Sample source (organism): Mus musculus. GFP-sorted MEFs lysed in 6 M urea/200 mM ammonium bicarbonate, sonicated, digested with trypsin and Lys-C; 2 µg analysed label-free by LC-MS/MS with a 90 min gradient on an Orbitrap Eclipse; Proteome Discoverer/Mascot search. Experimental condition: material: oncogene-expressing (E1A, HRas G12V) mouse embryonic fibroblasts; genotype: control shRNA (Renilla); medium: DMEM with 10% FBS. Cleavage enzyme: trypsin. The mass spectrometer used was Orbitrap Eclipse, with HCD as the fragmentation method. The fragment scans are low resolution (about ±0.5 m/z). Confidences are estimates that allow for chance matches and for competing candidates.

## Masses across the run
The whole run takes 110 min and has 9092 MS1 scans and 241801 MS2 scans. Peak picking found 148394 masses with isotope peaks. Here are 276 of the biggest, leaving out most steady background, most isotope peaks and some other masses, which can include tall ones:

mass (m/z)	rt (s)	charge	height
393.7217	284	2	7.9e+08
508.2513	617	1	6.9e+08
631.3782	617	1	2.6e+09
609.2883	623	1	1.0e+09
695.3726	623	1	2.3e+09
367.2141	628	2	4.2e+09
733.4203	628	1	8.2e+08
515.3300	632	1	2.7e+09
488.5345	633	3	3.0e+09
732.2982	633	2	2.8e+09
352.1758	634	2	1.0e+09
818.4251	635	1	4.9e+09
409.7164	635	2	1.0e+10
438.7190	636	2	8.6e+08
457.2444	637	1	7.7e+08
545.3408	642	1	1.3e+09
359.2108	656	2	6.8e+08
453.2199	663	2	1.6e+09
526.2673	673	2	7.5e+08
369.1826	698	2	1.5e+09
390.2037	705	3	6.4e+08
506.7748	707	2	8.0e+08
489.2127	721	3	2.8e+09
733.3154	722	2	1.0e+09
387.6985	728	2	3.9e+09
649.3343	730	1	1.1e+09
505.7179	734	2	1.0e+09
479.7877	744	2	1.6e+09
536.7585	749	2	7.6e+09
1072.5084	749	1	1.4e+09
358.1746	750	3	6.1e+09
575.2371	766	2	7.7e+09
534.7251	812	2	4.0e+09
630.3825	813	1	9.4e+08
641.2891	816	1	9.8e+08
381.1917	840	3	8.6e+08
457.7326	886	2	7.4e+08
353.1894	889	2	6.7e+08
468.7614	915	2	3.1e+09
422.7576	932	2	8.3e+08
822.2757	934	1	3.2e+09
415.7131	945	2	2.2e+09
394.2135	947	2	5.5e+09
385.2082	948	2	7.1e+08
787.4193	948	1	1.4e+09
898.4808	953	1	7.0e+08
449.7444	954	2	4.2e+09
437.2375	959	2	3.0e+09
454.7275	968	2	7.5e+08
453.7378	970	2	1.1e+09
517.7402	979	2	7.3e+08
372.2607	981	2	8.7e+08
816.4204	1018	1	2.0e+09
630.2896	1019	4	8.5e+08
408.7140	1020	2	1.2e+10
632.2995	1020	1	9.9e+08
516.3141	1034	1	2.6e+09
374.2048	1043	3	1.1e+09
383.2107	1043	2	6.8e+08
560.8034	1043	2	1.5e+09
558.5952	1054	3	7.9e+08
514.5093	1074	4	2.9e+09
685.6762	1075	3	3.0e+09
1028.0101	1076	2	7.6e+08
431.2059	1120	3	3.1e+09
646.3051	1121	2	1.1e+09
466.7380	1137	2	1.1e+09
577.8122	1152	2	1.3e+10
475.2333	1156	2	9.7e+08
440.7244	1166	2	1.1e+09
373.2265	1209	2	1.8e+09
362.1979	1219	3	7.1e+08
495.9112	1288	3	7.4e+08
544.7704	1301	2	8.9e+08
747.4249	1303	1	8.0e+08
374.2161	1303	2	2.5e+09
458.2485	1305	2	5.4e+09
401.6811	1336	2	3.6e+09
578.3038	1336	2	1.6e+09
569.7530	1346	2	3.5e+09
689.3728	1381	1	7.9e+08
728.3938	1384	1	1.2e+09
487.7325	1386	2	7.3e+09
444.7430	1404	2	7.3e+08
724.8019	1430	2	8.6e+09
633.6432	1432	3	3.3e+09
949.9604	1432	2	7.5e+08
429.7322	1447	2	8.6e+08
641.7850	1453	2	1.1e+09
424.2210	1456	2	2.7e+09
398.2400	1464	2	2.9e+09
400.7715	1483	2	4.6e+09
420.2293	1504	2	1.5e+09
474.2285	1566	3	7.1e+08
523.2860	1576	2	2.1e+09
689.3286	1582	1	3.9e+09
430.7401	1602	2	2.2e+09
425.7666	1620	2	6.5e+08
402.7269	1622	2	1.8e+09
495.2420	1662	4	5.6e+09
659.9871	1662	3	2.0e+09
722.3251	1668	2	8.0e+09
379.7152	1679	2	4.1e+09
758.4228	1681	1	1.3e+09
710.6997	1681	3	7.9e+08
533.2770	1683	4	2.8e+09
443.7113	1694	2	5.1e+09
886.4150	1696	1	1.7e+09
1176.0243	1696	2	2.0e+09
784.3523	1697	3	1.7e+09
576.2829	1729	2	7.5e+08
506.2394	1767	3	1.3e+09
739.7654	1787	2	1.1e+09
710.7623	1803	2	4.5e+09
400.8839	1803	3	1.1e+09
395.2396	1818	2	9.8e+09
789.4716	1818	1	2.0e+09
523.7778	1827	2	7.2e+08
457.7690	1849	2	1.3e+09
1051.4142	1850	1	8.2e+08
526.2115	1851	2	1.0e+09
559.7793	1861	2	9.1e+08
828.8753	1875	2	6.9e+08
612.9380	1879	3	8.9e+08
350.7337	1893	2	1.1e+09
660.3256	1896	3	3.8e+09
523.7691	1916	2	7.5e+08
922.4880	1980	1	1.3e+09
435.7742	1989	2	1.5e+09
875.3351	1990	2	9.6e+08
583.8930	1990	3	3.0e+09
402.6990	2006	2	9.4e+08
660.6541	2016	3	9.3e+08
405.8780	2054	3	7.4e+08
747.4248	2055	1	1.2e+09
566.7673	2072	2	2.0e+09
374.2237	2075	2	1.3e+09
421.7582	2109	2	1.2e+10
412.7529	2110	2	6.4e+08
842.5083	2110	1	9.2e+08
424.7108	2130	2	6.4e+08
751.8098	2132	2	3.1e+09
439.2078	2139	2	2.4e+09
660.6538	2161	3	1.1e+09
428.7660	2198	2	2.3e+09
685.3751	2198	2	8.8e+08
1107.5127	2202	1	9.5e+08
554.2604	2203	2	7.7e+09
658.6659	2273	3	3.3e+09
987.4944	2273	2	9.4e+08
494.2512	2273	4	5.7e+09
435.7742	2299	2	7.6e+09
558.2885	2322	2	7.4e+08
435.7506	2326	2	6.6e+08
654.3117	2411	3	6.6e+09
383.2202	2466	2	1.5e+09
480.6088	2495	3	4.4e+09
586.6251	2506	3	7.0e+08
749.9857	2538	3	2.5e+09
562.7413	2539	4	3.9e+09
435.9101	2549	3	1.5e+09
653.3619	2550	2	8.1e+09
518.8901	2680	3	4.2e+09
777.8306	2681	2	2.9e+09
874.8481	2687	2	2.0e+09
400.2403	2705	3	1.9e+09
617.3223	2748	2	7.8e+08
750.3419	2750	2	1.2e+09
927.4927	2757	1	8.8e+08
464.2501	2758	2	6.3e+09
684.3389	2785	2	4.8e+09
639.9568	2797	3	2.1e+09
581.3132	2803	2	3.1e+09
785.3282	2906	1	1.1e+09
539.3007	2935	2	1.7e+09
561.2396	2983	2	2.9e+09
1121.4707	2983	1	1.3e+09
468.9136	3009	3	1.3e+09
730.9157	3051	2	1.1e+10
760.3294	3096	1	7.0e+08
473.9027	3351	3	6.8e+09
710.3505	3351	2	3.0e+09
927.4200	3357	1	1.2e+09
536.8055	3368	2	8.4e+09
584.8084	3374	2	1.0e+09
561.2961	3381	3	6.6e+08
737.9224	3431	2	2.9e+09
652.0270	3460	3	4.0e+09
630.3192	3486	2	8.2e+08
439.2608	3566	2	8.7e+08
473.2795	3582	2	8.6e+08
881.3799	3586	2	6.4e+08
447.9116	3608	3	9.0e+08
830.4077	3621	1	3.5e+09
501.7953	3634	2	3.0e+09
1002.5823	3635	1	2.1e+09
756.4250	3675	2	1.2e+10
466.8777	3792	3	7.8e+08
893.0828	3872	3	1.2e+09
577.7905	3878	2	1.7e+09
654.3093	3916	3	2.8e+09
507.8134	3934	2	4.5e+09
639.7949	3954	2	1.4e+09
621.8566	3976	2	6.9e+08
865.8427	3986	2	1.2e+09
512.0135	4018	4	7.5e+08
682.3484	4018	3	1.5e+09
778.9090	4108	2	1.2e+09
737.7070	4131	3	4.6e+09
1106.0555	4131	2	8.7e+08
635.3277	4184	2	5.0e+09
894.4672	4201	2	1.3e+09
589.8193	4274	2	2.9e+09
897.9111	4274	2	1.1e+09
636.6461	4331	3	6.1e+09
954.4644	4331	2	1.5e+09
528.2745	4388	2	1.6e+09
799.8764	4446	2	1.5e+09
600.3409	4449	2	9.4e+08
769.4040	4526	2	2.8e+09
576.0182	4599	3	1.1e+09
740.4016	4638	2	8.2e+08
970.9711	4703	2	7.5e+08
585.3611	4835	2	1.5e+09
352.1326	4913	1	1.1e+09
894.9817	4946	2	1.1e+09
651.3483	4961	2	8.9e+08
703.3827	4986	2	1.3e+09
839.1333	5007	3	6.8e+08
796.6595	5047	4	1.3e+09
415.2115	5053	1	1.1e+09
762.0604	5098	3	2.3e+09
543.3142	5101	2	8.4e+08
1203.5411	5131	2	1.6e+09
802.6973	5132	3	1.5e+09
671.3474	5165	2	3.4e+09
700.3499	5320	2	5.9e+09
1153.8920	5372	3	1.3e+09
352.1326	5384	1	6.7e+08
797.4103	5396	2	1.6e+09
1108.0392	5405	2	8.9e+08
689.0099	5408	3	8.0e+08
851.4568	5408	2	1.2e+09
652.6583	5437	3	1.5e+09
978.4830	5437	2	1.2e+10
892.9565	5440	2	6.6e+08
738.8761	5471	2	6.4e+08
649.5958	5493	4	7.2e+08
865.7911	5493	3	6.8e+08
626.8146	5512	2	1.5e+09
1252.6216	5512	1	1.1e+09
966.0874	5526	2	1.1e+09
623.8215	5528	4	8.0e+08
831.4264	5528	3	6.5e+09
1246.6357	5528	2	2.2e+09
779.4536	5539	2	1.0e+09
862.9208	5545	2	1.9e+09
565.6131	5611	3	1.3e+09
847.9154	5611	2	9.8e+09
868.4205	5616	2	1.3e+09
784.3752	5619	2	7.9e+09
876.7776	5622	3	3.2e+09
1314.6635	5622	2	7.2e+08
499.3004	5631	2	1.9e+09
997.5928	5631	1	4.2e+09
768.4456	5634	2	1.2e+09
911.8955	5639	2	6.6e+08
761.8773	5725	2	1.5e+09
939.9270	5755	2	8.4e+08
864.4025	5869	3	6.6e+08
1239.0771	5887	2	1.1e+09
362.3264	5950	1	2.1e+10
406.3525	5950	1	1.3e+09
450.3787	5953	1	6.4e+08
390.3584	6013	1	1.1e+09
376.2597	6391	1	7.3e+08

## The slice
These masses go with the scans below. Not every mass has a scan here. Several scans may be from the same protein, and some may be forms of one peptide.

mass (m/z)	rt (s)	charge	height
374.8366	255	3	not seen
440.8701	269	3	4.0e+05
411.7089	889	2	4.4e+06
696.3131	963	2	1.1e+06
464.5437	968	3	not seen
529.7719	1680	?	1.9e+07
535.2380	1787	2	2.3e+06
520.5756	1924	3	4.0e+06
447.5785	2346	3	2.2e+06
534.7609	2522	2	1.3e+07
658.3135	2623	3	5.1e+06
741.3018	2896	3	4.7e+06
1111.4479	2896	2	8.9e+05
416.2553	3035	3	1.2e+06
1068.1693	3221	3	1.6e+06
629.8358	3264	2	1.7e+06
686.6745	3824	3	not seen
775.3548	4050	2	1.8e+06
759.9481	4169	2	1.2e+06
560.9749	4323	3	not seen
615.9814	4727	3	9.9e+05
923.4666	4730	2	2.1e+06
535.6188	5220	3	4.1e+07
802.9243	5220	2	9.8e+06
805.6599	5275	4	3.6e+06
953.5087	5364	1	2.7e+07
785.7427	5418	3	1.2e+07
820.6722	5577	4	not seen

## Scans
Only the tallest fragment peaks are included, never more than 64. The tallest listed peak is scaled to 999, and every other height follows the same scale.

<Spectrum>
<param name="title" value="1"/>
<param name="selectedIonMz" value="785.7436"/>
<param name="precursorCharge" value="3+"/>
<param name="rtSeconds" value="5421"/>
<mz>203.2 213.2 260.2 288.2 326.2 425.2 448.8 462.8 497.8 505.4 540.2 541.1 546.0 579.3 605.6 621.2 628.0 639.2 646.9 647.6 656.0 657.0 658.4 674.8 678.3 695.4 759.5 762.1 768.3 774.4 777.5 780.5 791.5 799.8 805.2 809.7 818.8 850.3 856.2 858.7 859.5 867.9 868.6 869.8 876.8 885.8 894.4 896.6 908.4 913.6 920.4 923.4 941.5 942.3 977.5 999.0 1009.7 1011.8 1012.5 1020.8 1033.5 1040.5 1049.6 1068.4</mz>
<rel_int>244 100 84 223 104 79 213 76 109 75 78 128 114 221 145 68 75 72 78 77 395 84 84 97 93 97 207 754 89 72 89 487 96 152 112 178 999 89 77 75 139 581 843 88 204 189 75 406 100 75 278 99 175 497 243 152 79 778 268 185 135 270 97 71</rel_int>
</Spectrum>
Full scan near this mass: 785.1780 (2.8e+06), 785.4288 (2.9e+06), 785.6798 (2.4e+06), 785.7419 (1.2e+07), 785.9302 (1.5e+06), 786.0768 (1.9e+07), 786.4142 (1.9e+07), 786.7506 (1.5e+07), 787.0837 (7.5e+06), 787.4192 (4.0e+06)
Peak labels: 203.2 -> y2 | 621.2 -> y6 | 695.4 -> b6 | 923.4 -> b8 | 497.8 -> b9^2 | 605.6 -> b11^2 | 656.0 -> b12^2 | 762.1 -> b14^2 | 818.8 -> b15^2 | 867.9 -> b16^2 | 579.3 -> b16^3 | 941.5 -> b17^2 | 1020.8 -> b19^2 | 678.3 -> b6-NH3 | 791.5 -> b7-NH3 | 646.9 -> b12-H2O^2 | 1011.8 -> b19-H2O^2
Leading candidate: RGIHC(cam)AIDASQTPDIVFASILA (0.99)
Source protein: Adenylate kinase 2, mitochondrial (Ak2, Q9WTP6)

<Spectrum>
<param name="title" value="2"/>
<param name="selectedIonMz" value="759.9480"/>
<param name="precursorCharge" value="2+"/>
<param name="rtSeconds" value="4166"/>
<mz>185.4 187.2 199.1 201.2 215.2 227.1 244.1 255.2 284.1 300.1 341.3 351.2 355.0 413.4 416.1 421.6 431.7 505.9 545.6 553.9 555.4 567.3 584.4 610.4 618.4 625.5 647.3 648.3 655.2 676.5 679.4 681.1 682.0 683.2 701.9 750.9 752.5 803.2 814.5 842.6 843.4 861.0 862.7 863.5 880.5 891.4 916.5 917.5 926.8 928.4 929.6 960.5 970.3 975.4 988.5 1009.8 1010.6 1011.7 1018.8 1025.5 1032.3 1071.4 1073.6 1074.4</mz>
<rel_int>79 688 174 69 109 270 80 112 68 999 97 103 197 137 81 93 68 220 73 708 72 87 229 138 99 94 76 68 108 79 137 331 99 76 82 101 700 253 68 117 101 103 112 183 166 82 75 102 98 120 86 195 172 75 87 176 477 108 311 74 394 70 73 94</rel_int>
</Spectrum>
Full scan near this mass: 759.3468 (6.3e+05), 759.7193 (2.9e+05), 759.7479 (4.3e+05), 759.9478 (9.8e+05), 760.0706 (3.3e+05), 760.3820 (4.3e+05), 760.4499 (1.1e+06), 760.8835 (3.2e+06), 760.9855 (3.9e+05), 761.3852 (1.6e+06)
Peak labels: 416.1 -> y4 | 584.4 -> y6 | 655.2 -> y7 | 752.5 -> y8 | 880.5 -> y9 | 1009.8 -> y10 | 553.9 -> y11^2 | 610.4 -> y12^2 | 187.2 -> b2 | 300.1 -> b3 | 413.4 -> b4 | 567.3 -> y6-NH3 | 863.5 -> y9-NH3 | 917.5 -> b9-H2O | 750.9 -> prec-H2O^2
Leading candidate: SVLLPEQPAPALGVK (0.99)
Source protein: Transducin beta-like protein 3 (Tbl3, Q8C4J7)

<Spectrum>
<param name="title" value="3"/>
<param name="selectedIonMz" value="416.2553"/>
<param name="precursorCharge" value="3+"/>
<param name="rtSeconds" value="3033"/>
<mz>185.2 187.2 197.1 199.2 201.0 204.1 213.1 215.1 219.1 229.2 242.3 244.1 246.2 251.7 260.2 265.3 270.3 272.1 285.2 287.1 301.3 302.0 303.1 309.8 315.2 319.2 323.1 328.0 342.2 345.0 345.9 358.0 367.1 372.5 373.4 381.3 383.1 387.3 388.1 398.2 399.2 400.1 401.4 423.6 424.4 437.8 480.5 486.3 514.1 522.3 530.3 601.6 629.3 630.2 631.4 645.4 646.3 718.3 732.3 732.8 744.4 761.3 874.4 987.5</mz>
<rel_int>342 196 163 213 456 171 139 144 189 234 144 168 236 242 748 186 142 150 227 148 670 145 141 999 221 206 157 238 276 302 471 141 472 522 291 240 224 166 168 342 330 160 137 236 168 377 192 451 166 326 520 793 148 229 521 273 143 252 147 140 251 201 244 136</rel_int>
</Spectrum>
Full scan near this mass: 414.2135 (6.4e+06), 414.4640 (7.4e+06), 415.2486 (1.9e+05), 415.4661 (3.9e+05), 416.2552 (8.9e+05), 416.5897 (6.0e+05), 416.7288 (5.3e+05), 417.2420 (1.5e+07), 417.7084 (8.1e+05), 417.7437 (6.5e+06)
Peak labels: 260.2 -> y2 | 187.2 -> y3^2 | 486.3 -> y4 | 301.3 -> y5^2 | 424.4 -> y7^2 | 285.2 -> b2 | 201.0 -> b3^2 | 761.3 -> b6 | 381.3 -> b6^2 | 874.4 -> b7 | 437.8 -> b7^2 | 987.5 -> b8
Leading candidate: KRDFVDLIIK (0.99)
Source protein: Serine/threonine-protein phosphatase 6 regulatory subunit 3 (Ppp6r3, Q922D4)

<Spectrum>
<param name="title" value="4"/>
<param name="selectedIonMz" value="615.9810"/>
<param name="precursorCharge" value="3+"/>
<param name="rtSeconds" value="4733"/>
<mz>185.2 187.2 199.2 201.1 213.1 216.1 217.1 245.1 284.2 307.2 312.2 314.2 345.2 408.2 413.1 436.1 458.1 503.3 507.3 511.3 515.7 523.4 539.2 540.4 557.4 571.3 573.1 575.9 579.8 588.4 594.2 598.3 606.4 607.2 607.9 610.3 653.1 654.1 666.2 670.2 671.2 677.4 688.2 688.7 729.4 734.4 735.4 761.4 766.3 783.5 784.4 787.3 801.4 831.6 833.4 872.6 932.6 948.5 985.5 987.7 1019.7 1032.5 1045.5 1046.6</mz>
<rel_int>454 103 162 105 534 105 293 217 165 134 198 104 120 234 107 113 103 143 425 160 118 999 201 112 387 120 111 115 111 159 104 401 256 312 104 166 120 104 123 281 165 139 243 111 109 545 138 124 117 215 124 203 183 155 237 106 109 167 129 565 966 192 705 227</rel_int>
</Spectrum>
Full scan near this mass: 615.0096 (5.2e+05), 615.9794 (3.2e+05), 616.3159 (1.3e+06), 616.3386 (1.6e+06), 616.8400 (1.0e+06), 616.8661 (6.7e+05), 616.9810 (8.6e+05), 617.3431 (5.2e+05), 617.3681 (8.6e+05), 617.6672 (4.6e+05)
Peak labels: 307.2 -> y2 | 408.2 -> y3 | 507.3 -> y4 | 606.4 -> y5 | 677.4 -> y6 | 734.4 -> y7 | 833.4 -> y8 | 948.5 -> y9 | 1045.5 -> y10 | 523.4 -> y10^2 | 579.8 -> y11^2 | 801.4 -> b7 | 213.1 -> b2-H2O | 761.4 -> b15-H2O^2 | 670.2 -> b6-H2O or b13^2 | 610.3 -> prec-H2O^3 | 735.4 -> y7+i | 1046.6 -> y10+i
Leading candidate: ETESQLLPDVGAVVTC(cam)K (0.99)
Source protein: Exosome complex component CSL4 (Exosc1, Q9DAA6)

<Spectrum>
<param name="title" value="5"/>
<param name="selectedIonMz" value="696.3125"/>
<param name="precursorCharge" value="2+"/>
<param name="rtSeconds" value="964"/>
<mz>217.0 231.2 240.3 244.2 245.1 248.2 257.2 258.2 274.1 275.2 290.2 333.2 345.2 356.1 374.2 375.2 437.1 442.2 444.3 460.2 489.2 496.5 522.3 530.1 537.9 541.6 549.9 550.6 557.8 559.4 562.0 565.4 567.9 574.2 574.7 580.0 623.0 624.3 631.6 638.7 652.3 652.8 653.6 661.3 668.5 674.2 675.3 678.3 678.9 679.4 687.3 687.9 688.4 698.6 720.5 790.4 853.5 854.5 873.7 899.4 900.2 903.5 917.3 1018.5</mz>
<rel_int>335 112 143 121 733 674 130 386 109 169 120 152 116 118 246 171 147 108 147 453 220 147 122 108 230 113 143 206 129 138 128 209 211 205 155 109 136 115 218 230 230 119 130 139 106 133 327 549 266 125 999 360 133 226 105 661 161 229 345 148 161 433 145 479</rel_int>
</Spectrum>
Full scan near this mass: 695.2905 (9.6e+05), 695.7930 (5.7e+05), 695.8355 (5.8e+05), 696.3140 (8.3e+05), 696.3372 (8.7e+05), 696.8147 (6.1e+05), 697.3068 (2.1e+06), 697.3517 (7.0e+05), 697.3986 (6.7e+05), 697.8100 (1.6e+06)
Peak labels: 248.2 -> y2 | 460.2 -> y4 | 675.3 -> y6 | 790.4 -> y7 | 903.5 -> y8 | 1018.5 -> y9 | 245.1 -> b2 | 374.2 -> b3 | 489.2 -> b4 | 345.2 -> y3-H2O | 442.2 -> y4-H2O | 356.1 -> b3-H2O | 217.0 -> a2 | 574.2 -> a5 or y10^2 | 687.3 -> prec-H2O^2
Leading candidate: DEEDLDSKPDTK (0.99)
Source protein: Midasin (Mdn1, A2ANY6)

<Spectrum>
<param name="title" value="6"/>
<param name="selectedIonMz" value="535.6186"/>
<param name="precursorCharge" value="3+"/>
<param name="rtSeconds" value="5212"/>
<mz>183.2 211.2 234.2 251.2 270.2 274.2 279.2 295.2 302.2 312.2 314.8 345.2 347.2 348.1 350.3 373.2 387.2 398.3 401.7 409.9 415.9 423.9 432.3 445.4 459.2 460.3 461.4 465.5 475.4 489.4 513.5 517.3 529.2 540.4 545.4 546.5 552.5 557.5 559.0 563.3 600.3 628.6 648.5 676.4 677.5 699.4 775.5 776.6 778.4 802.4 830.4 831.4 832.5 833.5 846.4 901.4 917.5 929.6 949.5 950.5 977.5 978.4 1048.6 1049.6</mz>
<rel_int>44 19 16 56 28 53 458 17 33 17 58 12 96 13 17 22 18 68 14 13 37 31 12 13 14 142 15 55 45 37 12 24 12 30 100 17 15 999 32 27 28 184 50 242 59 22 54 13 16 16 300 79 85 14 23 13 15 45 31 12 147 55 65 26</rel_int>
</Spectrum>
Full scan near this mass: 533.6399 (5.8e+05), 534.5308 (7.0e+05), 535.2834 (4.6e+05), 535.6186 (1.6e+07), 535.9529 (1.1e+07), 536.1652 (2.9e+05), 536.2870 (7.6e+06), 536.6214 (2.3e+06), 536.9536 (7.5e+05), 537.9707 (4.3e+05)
Peak labels: 347.2 -> y3 | 460.3 -> y4 | 557.5 -> y5 | 279.2 -> y5^2 | 628.6 -> y6 | 314.8 -> y6^2 | 775.5 -> y7 | 832.5 -> y8 | 929.6 -> y9 | 465.5 -> y9^2 | 251.2 -> b2 | 398.3 -> b3 | 545.4 -> b4 | 676.4 -> b5 | 830.4 -> b7 | 415.9 -> b7^2 | 977.5 -> b8 | 489.4 -> b8^2 | 1048.6 -> b9 | 540.4 -> y5-NH3 | 517.3 -> a4 | 461.4 -> y4+i | 546.5 -> b4+i | 677.5 -> b5+i | 776.6 -> y7+i | 831.4 -> b7+i | 833.5 -> y8+i | 978.4 -> b8+i | 1049.6 -> b9+i
Leading candidate: LHFFMPGFAPLTAR (0.99)
Source protein: Tubulin beta-6 chain (Tubb6, Q922F4) (or a close relative)

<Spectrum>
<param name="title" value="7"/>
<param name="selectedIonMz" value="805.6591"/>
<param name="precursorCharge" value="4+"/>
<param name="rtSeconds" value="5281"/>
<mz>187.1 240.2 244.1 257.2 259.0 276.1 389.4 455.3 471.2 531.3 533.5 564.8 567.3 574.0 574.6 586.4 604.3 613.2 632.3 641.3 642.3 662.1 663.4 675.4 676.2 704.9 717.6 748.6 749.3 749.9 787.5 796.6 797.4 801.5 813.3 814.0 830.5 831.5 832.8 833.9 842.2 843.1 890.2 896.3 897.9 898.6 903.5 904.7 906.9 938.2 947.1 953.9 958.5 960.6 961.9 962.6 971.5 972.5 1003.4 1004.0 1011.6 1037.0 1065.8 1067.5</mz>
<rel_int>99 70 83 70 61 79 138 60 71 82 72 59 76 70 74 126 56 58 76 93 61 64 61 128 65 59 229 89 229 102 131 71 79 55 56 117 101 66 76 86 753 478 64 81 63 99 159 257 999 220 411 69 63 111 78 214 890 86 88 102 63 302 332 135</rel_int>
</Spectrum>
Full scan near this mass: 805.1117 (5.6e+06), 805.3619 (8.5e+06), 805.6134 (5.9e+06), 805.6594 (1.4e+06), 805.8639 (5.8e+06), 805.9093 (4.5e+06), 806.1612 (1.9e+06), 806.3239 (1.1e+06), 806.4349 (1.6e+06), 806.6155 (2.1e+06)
Peak labels: 604.3 -> y6 | 717.6 -> y7 | 830.5 -> y8 | 958.5 -> y9 | 586.4 -> b6 | 1065.8 -> b10 | 896.3 -> b16^2 | 947.1 -> b17^2 | 1003.4 -> b18^2 | 1067.5 -> b19^2 | 938.2 -> b17-H2O^2 | 244.1 -> b5^2 or y2-H2O | 831.5 -> y8+i
Leading candidate: KSEAAVPPWVESHDEETIQQQILALSADK (0.99)
Source protein: Synapse-associated protein 1 (Syap1, Q9D5V6)

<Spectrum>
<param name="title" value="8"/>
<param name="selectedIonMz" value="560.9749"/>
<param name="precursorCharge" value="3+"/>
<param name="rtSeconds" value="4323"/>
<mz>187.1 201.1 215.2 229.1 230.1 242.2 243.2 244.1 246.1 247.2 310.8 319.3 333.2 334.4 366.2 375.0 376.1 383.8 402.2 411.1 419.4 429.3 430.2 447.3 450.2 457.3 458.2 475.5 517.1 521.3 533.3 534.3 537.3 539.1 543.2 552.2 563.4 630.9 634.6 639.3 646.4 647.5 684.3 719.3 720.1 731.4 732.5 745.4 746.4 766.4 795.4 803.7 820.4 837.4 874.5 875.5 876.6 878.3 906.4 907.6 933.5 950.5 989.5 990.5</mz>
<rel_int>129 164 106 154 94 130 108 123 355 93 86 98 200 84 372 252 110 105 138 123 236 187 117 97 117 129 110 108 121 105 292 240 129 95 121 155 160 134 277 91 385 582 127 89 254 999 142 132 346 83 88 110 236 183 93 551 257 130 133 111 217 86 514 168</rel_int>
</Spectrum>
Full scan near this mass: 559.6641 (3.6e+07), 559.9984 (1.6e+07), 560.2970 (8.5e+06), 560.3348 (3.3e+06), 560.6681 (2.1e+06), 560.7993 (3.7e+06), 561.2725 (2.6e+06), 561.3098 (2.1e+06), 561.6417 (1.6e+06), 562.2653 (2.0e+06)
Peak labels: 319.3 -> y3 | 450.2 -> y4 | 563.4 -> y5 | 634.6 -> y6 | 731.4 -> y7 | 366.2 -> y7^2 | 537.3 -> b5 | 766.4 -> b7 | 419.4 -> b8^2 | 950.5 -> b9 | 215.2 -> y2-NH3 | 732.5 -> y7+i
Leading candidate: PTPIQTQAIPAIMSGR (0.99)
Source protein: Probable ATP-dependent RNA helicase DDX46 (Ddx46, Q569Z5)

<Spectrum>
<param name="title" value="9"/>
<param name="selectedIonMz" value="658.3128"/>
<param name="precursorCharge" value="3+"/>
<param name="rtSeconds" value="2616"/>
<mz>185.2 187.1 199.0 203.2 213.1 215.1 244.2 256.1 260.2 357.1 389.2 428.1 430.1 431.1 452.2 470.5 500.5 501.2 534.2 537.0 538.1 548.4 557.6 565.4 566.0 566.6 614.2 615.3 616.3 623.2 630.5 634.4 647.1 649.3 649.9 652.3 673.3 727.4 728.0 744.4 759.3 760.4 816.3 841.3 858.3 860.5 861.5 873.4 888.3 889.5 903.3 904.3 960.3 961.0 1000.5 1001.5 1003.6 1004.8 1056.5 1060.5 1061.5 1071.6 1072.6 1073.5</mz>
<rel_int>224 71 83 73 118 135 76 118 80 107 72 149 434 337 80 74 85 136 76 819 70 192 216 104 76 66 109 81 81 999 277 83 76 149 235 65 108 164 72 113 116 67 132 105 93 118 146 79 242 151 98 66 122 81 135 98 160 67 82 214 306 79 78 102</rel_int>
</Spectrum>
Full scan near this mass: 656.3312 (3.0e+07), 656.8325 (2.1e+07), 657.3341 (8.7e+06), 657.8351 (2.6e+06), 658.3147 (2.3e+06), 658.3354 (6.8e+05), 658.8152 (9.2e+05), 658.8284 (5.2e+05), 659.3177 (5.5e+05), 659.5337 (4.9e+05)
Peak labels: nothing assigned
Leading candidate: no peptide assigned

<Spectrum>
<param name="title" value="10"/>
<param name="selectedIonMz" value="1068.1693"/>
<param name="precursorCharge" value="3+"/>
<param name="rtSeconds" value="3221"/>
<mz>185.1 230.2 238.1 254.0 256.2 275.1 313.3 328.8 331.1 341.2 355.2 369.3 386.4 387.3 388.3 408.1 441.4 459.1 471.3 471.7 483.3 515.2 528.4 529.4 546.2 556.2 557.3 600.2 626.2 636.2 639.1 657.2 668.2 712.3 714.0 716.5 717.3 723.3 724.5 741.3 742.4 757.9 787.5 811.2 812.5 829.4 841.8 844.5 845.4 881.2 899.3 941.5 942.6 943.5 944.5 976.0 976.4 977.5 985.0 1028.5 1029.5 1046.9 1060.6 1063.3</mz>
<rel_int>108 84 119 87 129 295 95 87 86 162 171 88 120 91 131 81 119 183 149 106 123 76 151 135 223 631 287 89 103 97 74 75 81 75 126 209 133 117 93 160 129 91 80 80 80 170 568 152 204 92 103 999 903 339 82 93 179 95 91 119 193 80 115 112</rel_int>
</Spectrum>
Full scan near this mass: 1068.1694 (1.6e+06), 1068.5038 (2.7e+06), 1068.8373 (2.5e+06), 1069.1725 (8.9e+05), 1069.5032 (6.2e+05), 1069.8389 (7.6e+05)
Peak labels: 275.1 -> y3 | 388.3 -> y4 | 556.2 -> y6 | 716.5 -> y7 | 787.5 -> y8 | 941.5 -> y10 | 471.3 -> y10^2 | 1028.5 -> y11 | 515.2 -> y11^2 | 657.2 -> y16^2 | 714.0 -> y17^2 | 841.8 -> y20^2 | 331.1 -> b4 | 459.1 -> b5 | 546.2 -> b6 | 829.4 -> b9 | 712.3 -> b8-H2O | 811.2 -> b9-H2O | 844.5 -> y9 or b19-H2O^2 | 557.3 -> y6+i
Leading candidate: SAATQSPSVSSSSSGAEPSALGGGGGSPGAC(cam)PALGAK (0.90)
Source protein: Reticulon-3 (Rtn3, Q9ES97)

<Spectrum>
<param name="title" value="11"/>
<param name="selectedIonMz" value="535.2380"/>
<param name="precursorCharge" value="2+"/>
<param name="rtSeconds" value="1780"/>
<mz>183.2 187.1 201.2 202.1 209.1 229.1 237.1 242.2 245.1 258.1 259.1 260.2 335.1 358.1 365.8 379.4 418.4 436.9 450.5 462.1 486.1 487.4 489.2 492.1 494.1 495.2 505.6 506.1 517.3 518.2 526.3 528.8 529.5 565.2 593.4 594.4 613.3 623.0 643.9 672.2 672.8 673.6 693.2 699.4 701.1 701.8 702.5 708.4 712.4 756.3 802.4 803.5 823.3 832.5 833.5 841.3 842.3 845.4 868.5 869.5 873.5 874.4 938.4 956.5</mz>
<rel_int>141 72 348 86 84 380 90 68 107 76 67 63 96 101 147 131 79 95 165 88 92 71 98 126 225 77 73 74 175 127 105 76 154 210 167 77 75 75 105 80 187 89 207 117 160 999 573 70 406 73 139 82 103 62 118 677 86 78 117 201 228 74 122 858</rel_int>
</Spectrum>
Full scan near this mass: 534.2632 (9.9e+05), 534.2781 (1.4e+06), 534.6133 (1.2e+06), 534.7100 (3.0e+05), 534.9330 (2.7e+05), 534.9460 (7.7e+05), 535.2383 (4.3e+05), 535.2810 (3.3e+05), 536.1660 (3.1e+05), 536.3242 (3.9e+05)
Peak labels: 335.1 -> y3 | 565.2 -> y5 | 712.4 -> y6 | 841.3 -> y7 | 956.5 -> y8 | 229.1 -> b2 | 358.1 -> b3 | 938.4 -> y8-H2O | 487.4 -> b4-H2O | 201.2 -> a2 | 526.3 -> prec-H2O^2 | 842.3 -> y7+i
Leading candidate: LDEFDDSTK (0.99)
Source protein: Protein zwilch homolog (Zwilch, Q8R060)

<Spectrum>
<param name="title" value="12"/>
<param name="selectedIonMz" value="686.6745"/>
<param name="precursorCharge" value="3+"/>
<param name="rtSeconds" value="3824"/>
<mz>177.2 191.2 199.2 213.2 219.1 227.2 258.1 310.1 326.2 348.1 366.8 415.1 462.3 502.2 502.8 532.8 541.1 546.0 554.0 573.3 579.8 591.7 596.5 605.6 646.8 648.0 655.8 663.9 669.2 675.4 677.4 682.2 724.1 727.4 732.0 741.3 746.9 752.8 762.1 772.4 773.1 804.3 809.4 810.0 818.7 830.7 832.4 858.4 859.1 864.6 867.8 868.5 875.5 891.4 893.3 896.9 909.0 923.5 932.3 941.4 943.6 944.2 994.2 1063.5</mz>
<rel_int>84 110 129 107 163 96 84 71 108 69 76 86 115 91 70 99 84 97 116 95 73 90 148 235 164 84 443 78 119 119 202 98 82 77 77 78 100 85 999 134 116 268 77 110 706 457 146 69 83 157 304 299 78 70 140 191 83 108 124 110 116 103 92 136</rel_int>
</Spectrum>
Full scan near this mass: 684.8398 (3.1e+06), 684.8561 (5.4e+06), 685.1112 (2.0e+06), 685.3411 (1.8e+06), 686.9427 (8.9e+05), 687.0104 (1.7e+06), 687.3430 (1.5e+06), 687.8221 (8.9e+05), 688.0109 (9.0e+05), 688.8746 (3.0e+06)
Compared with scan 1, the neutral mass is about 297.21 Da lighter. Recurring here: that scan's b8, b11^2, b12^2, b14^2, b15^2, b16^2 and b17^2.
Peak labels: 177.2 -> y2 | 348.1 -> b6^2 | 923.5 -> b8 | 462.3 -> b8^2 | 605.6 -> b11^2 | 655.8 -> b12^2 | 762.1 -> b14^2 | 818.7 -> b15^2 | 867.8 -> b16^2 | 941.4 -> b17^2 | 310.1 -> b3-NH3 | 677.4 -> b6-H2O | 1063.5 -> b10-H2O | 809.4 -> b15-H2O^2 | 859.1 -> b16-H2O^2
Leading candidate: RGIHC(cam)AIDASQTPDIVFAS (0.99)
Source protein: Adenylate kinase 2, mitochondrial (Ak2, Q9WTP6)

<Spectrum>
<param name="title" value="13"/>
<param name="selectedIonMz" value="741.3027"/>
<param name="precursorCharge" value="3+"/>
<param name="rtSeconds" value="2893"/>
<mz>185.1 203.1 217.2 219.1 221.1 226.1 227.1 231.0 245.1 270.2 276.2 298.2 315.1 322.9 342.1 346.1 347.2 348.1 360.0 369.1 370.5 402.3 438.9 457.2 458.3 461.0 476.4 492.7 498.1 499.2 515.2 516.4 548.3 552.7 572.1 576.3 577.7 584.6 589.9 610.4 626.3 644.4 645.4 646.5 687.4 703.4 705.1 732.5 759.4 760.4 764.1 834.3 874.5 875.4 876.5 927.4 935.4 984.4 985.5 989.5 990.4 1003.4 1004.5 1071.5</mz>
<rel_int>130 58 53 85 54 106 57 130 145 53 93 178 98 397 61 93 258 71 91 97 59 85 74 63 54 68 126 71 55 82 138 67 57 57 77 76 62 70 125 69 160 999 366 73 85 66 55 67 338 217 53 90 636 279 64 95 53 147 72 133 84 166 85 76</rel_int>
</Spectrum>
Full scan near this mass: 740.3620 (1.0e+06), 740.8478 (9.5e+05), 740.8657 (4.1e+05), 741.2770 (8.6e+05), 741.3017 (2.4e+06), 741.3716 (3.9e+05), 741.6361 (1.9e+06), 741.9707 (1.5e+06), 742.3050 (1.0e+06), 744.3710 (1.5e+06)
Peak labels: 276.2 -> y2 | 347.2 -> y3 | 476.4 -> y4 | 1003.4 -> y9 | 315.1 -> b2 | 402.3 -> b3 | 515.2 -> b4 | 989.5 -> b8 | 552.7 -> b9^2 | 610.4 -> b10^2 | 298.2 -> b2-NH3 | 322.9 -> b5^2 or y6^2 | 626.3 -> b5-H2O or y6-H2O | 644.4 -> b5 or y6 | 759.4 -> y7 or b6 | 874.5 -> y8 or b7 | 990.4 -> b8+i | 1004.5 -> y9+i
Leading candidate: KWSLEDDDDDEDDPAEAEK (0.99)
Source protein: Probable ATP-dependent RNA helicase DDX46 (Ddx46, Q569Z5)

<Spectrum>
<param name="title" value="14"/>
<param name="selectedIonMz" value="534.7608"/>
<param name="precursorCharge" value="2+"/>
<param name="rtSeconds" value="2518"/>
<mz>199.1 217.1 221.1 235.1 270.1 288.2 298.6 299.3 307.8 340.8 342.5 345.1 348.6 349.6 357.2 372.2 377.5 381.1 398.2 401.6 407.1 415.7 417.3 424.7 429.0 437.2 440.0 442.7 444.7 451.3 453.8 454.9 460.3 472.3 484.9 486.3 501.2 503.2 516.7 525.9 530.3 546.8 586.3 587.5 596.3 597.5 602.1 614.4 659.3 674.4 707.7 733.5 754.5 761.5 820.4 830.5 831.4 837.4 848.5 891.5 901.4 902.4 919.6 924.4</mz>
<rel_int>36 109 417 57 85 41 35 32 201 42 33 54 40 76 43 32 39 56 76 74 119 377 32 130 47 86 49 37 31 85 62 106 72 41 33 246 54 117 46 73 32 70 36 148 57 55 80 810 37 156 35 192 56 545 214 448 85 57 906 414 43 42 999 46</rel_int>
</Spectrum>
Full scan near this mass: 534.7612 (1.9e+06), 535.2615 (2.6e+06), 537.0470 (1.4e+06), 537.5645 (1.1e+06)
Peak labels: 221.1 -> y2 | 270.1 -> b2 | 486.3 -> b4 | 614.4 -> b5 | 307.8 -> b5^2 | 761.5 -> b6 | 848.5 -> b7 | 424.7 -> b7^2 | 919.6 -> b8 | 437.2 -> y4-H2O | 596.3 -> b5-H2O | 830.5 -> b7-H2O | 733.5 -> a6
Leading candidate: RISEQFSAM (0.99)
Source protein: Tubulin beta-6 chain (Tubb6, Q922F4)

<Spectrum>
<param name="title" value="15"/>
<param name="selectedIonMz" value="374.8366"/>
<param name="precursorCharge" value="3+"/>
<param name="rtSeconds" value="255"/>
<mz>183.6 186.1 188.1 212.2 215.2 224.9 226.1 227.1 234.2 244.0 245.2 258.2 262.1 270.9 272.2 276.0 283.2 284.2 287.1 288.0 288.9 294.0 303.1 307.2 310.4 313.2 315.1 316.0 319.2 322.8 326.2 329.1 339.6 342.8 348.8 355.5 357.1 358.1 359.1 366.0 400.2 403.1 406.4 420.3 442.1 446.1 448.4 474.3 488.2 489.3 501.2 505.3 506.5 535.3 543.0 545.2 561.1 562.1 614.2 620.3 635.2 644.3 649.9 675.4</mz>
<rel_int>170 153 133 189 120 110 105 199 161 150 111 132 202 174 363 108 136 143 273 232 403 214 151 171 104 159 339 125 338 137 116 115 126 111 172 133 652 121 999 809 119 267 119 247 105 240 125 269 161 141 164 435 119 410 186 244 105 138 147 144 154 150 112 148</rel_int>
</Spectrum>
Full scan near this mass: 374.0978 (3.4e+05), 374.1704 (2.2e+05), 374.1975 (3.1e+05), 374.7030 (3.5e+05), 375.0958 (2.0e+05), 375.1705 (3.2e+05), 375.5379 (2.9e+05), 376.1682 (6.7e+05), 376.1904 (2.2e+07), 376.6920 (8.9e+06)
Peak labels: 262.1 -> y2 | 319.2 -> y3 | 448.4 -> y4 | 272.2 -> b2 | 474.3 -> b4 | 675.4 -> b6 | 403.1 -> b3 or b7^2
Leading candidate: RDMASNEGSR (0.98)
Source protein: RNA-binding protein 10 (Rbm10, Q99KG3)

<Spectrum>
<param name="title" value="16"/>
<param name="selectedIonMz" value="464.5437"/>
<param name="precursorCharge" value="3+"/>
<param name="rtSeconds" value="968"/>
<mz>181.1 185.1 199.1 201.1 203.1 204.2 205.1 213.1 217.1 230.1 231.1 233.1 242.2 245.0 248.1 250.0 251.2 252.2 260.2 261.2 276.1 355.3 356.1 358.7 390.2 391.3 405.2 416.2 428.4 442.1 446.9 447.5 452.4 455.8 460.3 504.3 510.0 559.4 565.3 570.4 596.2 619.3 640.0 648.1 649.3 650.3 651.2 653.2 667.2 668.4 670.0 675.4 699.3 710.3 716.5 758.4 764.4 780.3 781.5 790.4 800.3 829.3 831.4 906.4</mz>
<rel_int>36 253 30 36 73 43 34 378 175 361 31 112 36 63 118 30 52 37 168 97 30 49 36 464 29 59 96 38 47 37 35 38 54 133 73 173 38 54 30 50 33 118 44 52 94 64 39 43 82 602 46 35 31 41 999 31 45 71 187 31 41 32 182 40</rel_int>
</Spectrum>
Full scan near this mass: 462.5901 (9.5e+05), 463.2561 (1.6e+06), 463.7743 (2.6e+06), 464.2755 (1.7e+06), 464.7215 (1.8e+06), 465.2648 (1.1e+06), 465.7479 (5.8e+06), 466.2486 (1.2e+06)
Same neutral mass as scan 5, in a different charge state and at about the same time. Shared peaks include that scan's b2, y2, y4, y6 and y7.
Peak labels: 248.1 -> y2 | 460.3 -> y4 | 675.4 -> y6 | 790.4 -> y7 | 452.4 -> y8^2 | 245.0 -> b2 | 230.1 -> y2-H2O | 217.1 -> a2
Leading candidate: DEEDLDSKPDTK (0.90)
Source protein: Midasin (Mdn1, A2ANY6)

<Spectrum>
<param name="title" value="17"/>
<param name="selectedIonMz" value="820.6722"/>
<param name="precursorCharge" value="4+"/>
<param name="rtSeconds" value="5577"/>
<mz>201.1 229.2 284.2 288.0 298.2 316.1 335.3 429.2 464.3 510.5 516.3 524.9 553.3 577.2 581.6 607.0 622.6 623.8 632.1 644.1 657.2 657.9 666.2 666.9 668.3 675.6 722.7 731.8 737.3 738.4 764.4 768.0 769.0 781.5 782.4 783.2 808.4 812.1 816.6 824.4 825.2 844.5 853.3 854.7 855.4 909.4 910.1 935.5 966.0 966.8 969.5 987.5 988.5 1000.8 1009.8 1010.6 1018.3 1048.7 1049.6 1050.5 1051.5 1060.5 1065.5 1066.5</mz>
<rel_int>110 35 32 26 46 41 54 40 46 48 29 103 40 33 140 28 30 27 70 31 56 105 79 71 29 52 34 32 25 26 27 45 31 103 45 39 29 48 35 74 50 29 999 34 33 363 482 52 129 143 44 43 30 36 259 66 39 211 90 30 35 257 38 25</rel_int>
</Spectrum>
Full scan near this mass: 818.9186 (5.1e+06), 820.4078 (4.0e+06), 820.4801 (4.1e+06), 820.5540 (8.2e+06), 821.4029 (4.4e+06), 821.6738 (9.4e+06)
Peak labels: 335.3 -> y3 | 464.3 -> y4 | 853.3 -> y15^2 | 909.4 -> y16^2 | 966.0 -> y17^2 | 1009.8 -> y18^2 | 1060.5 -> y19^2 | 229.2 -> b2 | 316.1 -> b3 | 668.3 -> b6 | 781.5 -> b7 | 935.5 -> b9 | 1048.7 -> b10 | 524.9 -> b10^2 | 581.6 -> b11^2 | 298.2 -> b3-H2O | 764.4 -> b7-NH3 | 201.1 -> a2 | 782.4 -> b7+i | 1049.6 -> b10+i
Leading candidate: DISTNHLPGLLTSLLGLRPEC(cam)EQSALEGMK (0.99)
Source protein: Proline-, glutamic acid- and leucine-rich protein 1 (Pelp1, Q9DBD5)

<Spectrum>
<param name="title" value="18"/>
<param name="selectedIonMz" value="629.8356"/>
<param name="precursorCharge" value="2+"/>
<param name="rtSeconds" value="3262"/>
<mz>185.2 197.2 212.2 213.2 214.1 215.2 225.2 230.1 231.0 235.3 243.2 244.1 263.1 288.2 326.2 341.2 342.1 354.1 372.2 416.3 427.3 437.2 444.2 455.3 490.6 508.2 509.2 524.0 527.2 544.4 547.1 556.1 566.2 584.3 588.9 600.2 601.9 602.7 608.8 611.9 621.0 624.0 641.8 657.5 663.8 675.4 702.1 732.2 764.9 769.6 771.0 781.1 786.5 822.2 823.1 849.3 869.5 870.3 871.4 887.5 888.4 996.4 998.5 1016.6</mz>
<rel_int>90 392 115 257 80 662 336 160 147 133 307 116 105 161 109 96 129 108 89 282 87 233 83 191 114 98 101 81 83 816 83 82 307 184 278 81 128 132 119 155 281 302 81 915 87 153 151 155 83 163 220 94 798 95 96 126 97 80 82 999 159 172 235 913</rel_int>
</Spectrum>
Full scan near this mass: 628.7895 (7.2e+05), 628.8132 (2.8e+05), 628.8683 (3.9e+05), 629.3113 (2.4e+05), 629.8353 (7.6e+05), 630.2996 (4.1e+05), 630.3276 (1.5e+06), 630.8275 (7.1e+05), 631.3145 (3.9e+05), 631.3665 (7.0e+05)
Peak labels: 288.2 -> y2 | 416.3 -> y3 | 544.4 -> y4 | 657.5 -> y5 | 786.5 -> y6 | 887.5 -> y7 | 1016.6 -> y8 | 243.2 -> b2 | 372.2 -> b3 | 998.5 -> y8-H2O | 225.2 -> b2-H2O | 354.1 -> b3-H2O | 455.3 -> b4-H2O | 584.3 -> b5-H2O | 215.2 -> a2 | 621.0 -> prec-H2O^2 | 888.4 -> y7+i
Leading candidate: ELETEIQQLR (0.99)
Source protein: Protein diaphanous homolog 2 (Diaph2, O70566)

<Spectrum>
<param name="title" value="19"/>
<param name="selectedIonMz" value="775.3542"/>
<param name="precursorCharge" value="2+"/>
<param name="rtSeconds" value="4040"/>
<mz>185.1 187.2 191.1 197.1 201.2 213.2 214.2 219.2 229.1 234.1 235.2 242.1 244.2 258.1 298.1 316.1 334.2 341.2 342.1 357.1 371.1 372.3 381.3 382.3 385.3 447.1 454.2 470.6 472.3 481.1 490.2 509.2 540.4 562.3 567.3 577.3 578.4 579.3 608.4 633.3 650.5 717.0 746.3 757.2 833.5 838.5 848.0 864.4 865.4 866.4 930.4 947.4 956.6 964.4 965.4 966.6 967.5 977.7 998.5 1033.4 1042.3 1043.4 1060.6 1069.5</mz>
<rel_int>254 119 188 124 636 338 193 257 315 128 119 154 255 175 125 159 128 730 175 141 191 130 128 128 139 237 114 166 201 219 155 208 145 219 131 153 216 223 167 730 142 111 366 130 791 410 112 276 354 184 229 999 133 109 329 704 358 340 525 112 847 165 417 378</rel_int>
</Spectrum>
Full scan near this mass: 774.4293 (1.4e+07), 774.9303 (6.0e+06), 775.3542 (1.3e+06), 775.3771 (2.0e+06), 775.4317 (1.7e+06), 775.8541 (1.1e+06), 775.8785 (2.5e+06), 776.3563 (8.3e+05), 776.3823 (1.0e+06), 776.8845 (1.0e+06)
Peak labels: 244.2 -> y2 | 341.2 -> y3 | 509.2 -> y5 | 608.4 -> y6 | 838.5 -> y8 | 998.5 -> y9 | 1069.5 -> y10 | 219.2 -> b2 | 481.1 -> b4 | 201.2 -> b2-H2O | 191.1 -> a2
Leading candidate: FAFDAC(cam)N(deam)DVPAPPK (0.95)
Source protein: Scaffold attachment factor B1 (Safb, D3YXK2) (or a close relative)

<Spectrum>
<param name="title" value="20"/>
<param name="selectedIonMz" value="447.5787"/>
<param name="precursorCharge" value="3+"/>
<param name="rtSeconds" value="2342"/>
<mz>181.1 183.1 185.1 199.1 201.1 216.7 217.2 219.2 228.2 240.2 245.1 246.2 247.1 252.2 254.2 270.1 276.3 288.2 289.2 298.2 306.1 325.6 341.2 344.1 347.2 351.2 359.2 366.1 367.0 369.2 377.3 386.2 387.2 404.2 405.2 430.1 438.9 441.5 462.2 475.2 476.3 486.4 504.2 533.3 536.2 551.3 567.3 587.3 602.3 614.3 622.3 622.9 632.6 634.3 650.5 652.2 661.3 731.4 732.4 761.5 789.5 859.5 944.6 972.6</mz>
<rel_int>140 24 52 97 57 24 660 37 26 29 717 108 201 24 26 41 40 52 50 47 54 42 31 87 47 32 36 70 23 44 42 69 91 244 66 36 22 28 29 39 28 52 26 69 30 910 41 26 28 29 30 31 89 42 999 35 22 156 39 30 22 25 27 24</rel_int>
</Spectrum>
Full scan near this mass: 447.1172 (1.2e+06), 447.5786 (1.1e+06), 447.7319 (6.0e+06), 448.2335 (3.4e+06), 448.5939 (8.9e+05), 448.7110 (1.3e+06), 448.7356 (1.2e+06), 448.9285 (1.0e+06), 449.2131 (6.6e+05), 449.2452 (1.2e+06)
Peak labels: 276.3 -> y2 | 462.2 -> y3 | 634.3 -> y5 | 731.4 -> y6 | 366.1 -> y6^2 | 859.5 -> y7 | 972.6 -> y8 | 270.1 -> b3 | 369.2 -> b4 | 533.3 -> b10^2 | 252.2 -> b3-H2O | 351.2 -> b4-H2O | 732.4 -> y6+i
Leading candidate: PATVLKPGDWEK (0.90)
Source protein: 5'-3' exoribonuclease 2 (Xrn2, Q9DBR1)

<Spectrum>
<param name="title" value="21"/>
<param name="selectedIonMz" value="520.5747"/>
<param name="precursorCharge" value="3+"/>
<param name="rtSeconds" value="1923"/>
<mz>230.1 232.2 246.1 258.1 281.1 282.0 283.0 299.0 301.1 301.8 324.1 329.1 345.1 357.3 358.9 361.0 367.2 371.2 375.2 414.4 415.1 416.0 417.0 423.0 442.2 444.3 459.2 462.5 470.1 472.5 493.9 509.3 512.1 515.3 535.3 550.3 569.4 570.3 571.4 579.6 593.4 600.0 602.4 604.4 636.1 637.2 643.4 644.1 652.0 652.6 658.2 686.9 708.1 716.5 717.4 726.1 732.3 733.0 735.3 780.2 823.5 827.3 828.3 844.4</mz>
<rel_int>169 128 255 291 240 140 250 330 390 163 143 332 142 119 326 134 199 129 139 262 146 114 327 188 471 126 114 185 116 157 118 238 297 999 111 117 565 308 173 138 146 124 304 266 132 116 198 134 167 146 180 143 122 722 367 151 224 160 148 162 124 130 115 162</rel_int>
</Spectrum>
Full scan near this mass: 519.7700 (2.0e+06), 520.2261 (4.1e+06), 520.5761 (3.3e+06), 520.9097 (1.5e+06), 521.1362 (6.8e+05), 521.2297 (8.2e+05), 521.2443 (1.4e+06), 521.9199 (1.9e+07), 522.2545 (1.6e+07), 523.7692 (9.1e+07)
Peak labels: 246.1 -> y2 | 375.2 -> y3 | 512.1 -> y4 | 569.4 -> y5 | 652.0 -> y11^2 | 258.1 -> b2 | 329.1 -> b3 | 442.2 -> b4 | 602.4 -> b5 | 593.4 -> b10^2 | 230.1 -> a2 | 301.1 -> a3 | 358.9 -> y6^2 or b6^2 | 423.0 -> y7^2 or b7^2 | 716.5 -> y6 or b6 | 844.4 -> y7 or b7
Leading candidate: PC(cam)ALC(cam)NQFGHEVK (0.99)
Source protein: 5'-3' exoribonuclease 2 (Xrn2, Q9DBR1)

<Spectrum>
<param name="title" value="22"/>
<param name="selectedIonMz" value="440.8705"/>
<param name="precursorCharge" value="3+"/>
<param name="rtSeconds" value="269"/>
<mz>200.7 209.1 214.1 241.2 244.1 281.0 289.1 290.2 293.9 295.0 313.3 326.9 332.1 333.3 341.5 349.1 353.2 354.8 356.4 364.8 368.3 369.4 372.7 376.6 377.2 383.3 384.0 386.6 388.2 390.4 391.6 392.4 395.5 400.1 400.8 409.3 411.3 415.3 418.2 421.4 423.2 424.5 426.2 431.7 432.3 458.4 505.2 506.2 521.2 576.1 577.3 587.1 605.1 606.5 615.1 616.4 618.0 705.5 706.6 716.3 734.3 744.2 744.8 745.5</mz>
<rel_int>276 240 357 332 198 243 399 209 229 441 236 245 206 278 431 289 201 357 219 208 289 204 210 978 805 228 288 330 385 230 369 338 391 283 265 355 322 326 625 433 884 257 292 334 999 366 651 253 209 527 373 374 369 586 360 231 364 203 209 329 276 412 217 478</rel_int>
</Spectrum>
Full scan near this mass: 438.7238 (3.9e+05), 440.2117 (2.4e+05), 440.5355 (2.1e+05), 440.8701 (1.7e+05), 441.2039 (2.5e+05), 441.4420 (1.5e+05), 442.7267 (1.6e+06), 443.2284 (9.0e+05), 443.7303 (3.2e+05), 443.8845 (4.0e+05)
Peak labels: 289.1 -> y3 | 418.2 -> y4 | 505.2 -> y5 | 576.1 -> y6 | 353.2 -> y7^2 | 214.1 -> b2 | 615.1 -> b7 | 744.2 -> b8 | 372.7 -> b8^2 | 400.1 -> y4-H2O | 506.2 -> y5+i
Leading candidate: GRGGGTEEASEGGR isolated at M+1 (0.99)
Source protein: Gamma-taxilin (Txlng, Q8BHN1)

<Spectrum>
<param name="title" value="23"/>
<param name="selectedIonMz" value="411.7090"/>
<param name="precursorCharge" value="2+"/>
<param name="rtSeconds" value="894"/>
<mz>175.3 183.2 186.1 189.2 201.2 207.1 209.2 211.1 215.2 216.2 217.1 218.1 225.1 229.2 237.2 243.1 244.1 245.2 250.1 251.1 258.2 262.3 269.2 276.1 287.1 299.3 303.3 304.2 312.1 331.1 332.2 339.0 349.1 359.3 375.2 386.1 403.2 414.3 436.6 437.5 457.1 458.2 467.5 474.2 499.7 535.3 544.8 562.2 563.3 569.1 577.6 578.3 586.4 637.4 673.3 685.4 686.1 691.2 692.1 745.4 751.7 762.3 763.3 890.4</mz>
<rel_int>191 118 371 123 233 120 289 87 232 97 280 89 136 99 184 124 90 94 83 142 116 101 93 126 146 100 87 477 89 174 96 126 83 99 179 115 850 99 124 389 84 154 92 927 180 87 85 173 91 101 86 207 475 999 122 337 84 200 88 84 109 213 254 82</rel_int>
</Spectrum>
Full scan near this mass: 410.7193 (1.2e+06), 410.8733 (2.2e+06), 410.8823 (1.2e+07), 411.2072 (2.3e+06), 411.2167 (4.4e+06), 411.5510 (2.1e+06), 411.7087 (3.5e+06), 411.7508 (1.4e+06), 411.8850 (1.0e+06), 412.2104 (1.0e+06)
Peak labels: 304.2 -> y2 | 474.2 -> y4 | 637.4 -> y5 | 186.1 -> b2 | 349.1 -> b3 | 287.1 -> y2-NH3 | 331.1 -> b3-H2O
Leading candidate: ANYAVER (0.99)
Source protein: Transducin beta-like protein 3 (Tbl3, Q8C4J7)

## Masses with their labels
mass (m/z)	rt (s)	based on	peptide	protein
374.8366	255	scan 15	RDMASNEGSR	Rbm10
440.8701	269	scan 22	GRGGGTEEASEGGR isolated at M+1	Txlng
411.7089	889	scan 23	ANYAVER	Tbl3
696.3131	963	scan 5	DEEDLDSKPDTK	Mdn1
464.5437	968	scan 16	DEEDLDSKPDTK	Mdn1
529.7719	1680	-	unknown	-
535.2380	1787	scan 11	LDEFDDSTK	Zwilch
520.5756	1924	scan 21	PC(cam)ALC(cam)NQFGHEVK	Xrn2
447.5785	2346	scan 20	PATVLKPGDWEK	Xrn2
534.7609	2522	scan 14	RISEQFSAM	Tubb6
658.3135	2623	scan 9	unknown	-
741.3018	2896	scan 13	KWSLEDDDDDEDDPAEAEK	Ddx46
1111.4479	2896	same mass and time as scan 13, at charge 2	KWSLEDDDDDEDDPAEAEK	Ddx46
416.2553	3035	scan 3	KRDFVDLIIK	Ppp6r3
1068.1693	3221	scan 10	SAATQSPSVSSSSSGAEPSALGGGGGSPGAC(cam)PALGAK	Rtn3
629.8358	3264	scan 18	ELETEIQQLR	Diaph2
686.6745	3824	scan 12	RGIHC(cam)AIDASQTPDIVFAS	Ak2
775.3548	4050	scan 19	FAFDAC(cam)N(deam)DVPAPPK	Safb (or a close relative)
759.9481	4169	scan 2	SVLLPEQPAPALGVK	Tbl3
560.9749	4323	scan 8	PTPIQTQAIPAIMSGR	Ddx46
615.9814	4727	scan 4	ETESQLLPDVGAVVTC(cam)K	Exosc1
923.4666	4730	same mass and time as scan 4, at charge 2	ETESQLLPDVGAVVTC(cam)K	Exosc1
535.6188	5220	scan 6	LHFFMPGFAPLTAR	Tubb6 (or a close relative)
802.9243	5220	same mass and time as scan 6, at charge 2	LHFFMPGFAPLTAR	Tubb6 (or a close relative)
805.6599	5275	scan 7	KSEAAVPPWVESHDEETIQQQILALSADK	Syap1
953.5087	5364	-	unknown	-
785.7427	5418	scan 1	RGIHC(cam)AIDASQTPDIVFASILA	Ak2
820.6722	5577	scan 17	DISTNHLPGLLTSLLGLRPEC(cam)EQSALEGMK	Pelp1

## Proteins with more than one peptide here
- Scans 1 and 12: 2 peptides of Adenylate kinase 2, mitochondrial (Ak2, Q9WTP6). These scans cover residues 204-225 of its 239 residues.
- Scans 2 and 23: 2 peptides of Transducin beta-like protein 3 (Tbl3, Q8C4J7). These scans cover residues 13-19 and 242-256 of its 801 residues.
- Scans 6 and 14: 2 peptides of Tubulin beta-6 chain (Tubb6, Q922F4). These scans cover residues 263-276 and 380-388 of its 447 residues. 1 of the peptides could also come from a close relative.
- Scans 8 and 13: 2 peptides of Probable ATP-dependent RNA helicase DDX46 (Ddx46, Q569Z5). These scans cover residues 197-215 and 395-410 of its 1032 residues.
- Scans 20 and 21: 2 peptides of 5'-3' exoribonuclease 2 (Xrn2, Q9DBR1). These scans cover residues 262-274 and 777-788 of its 951 residues.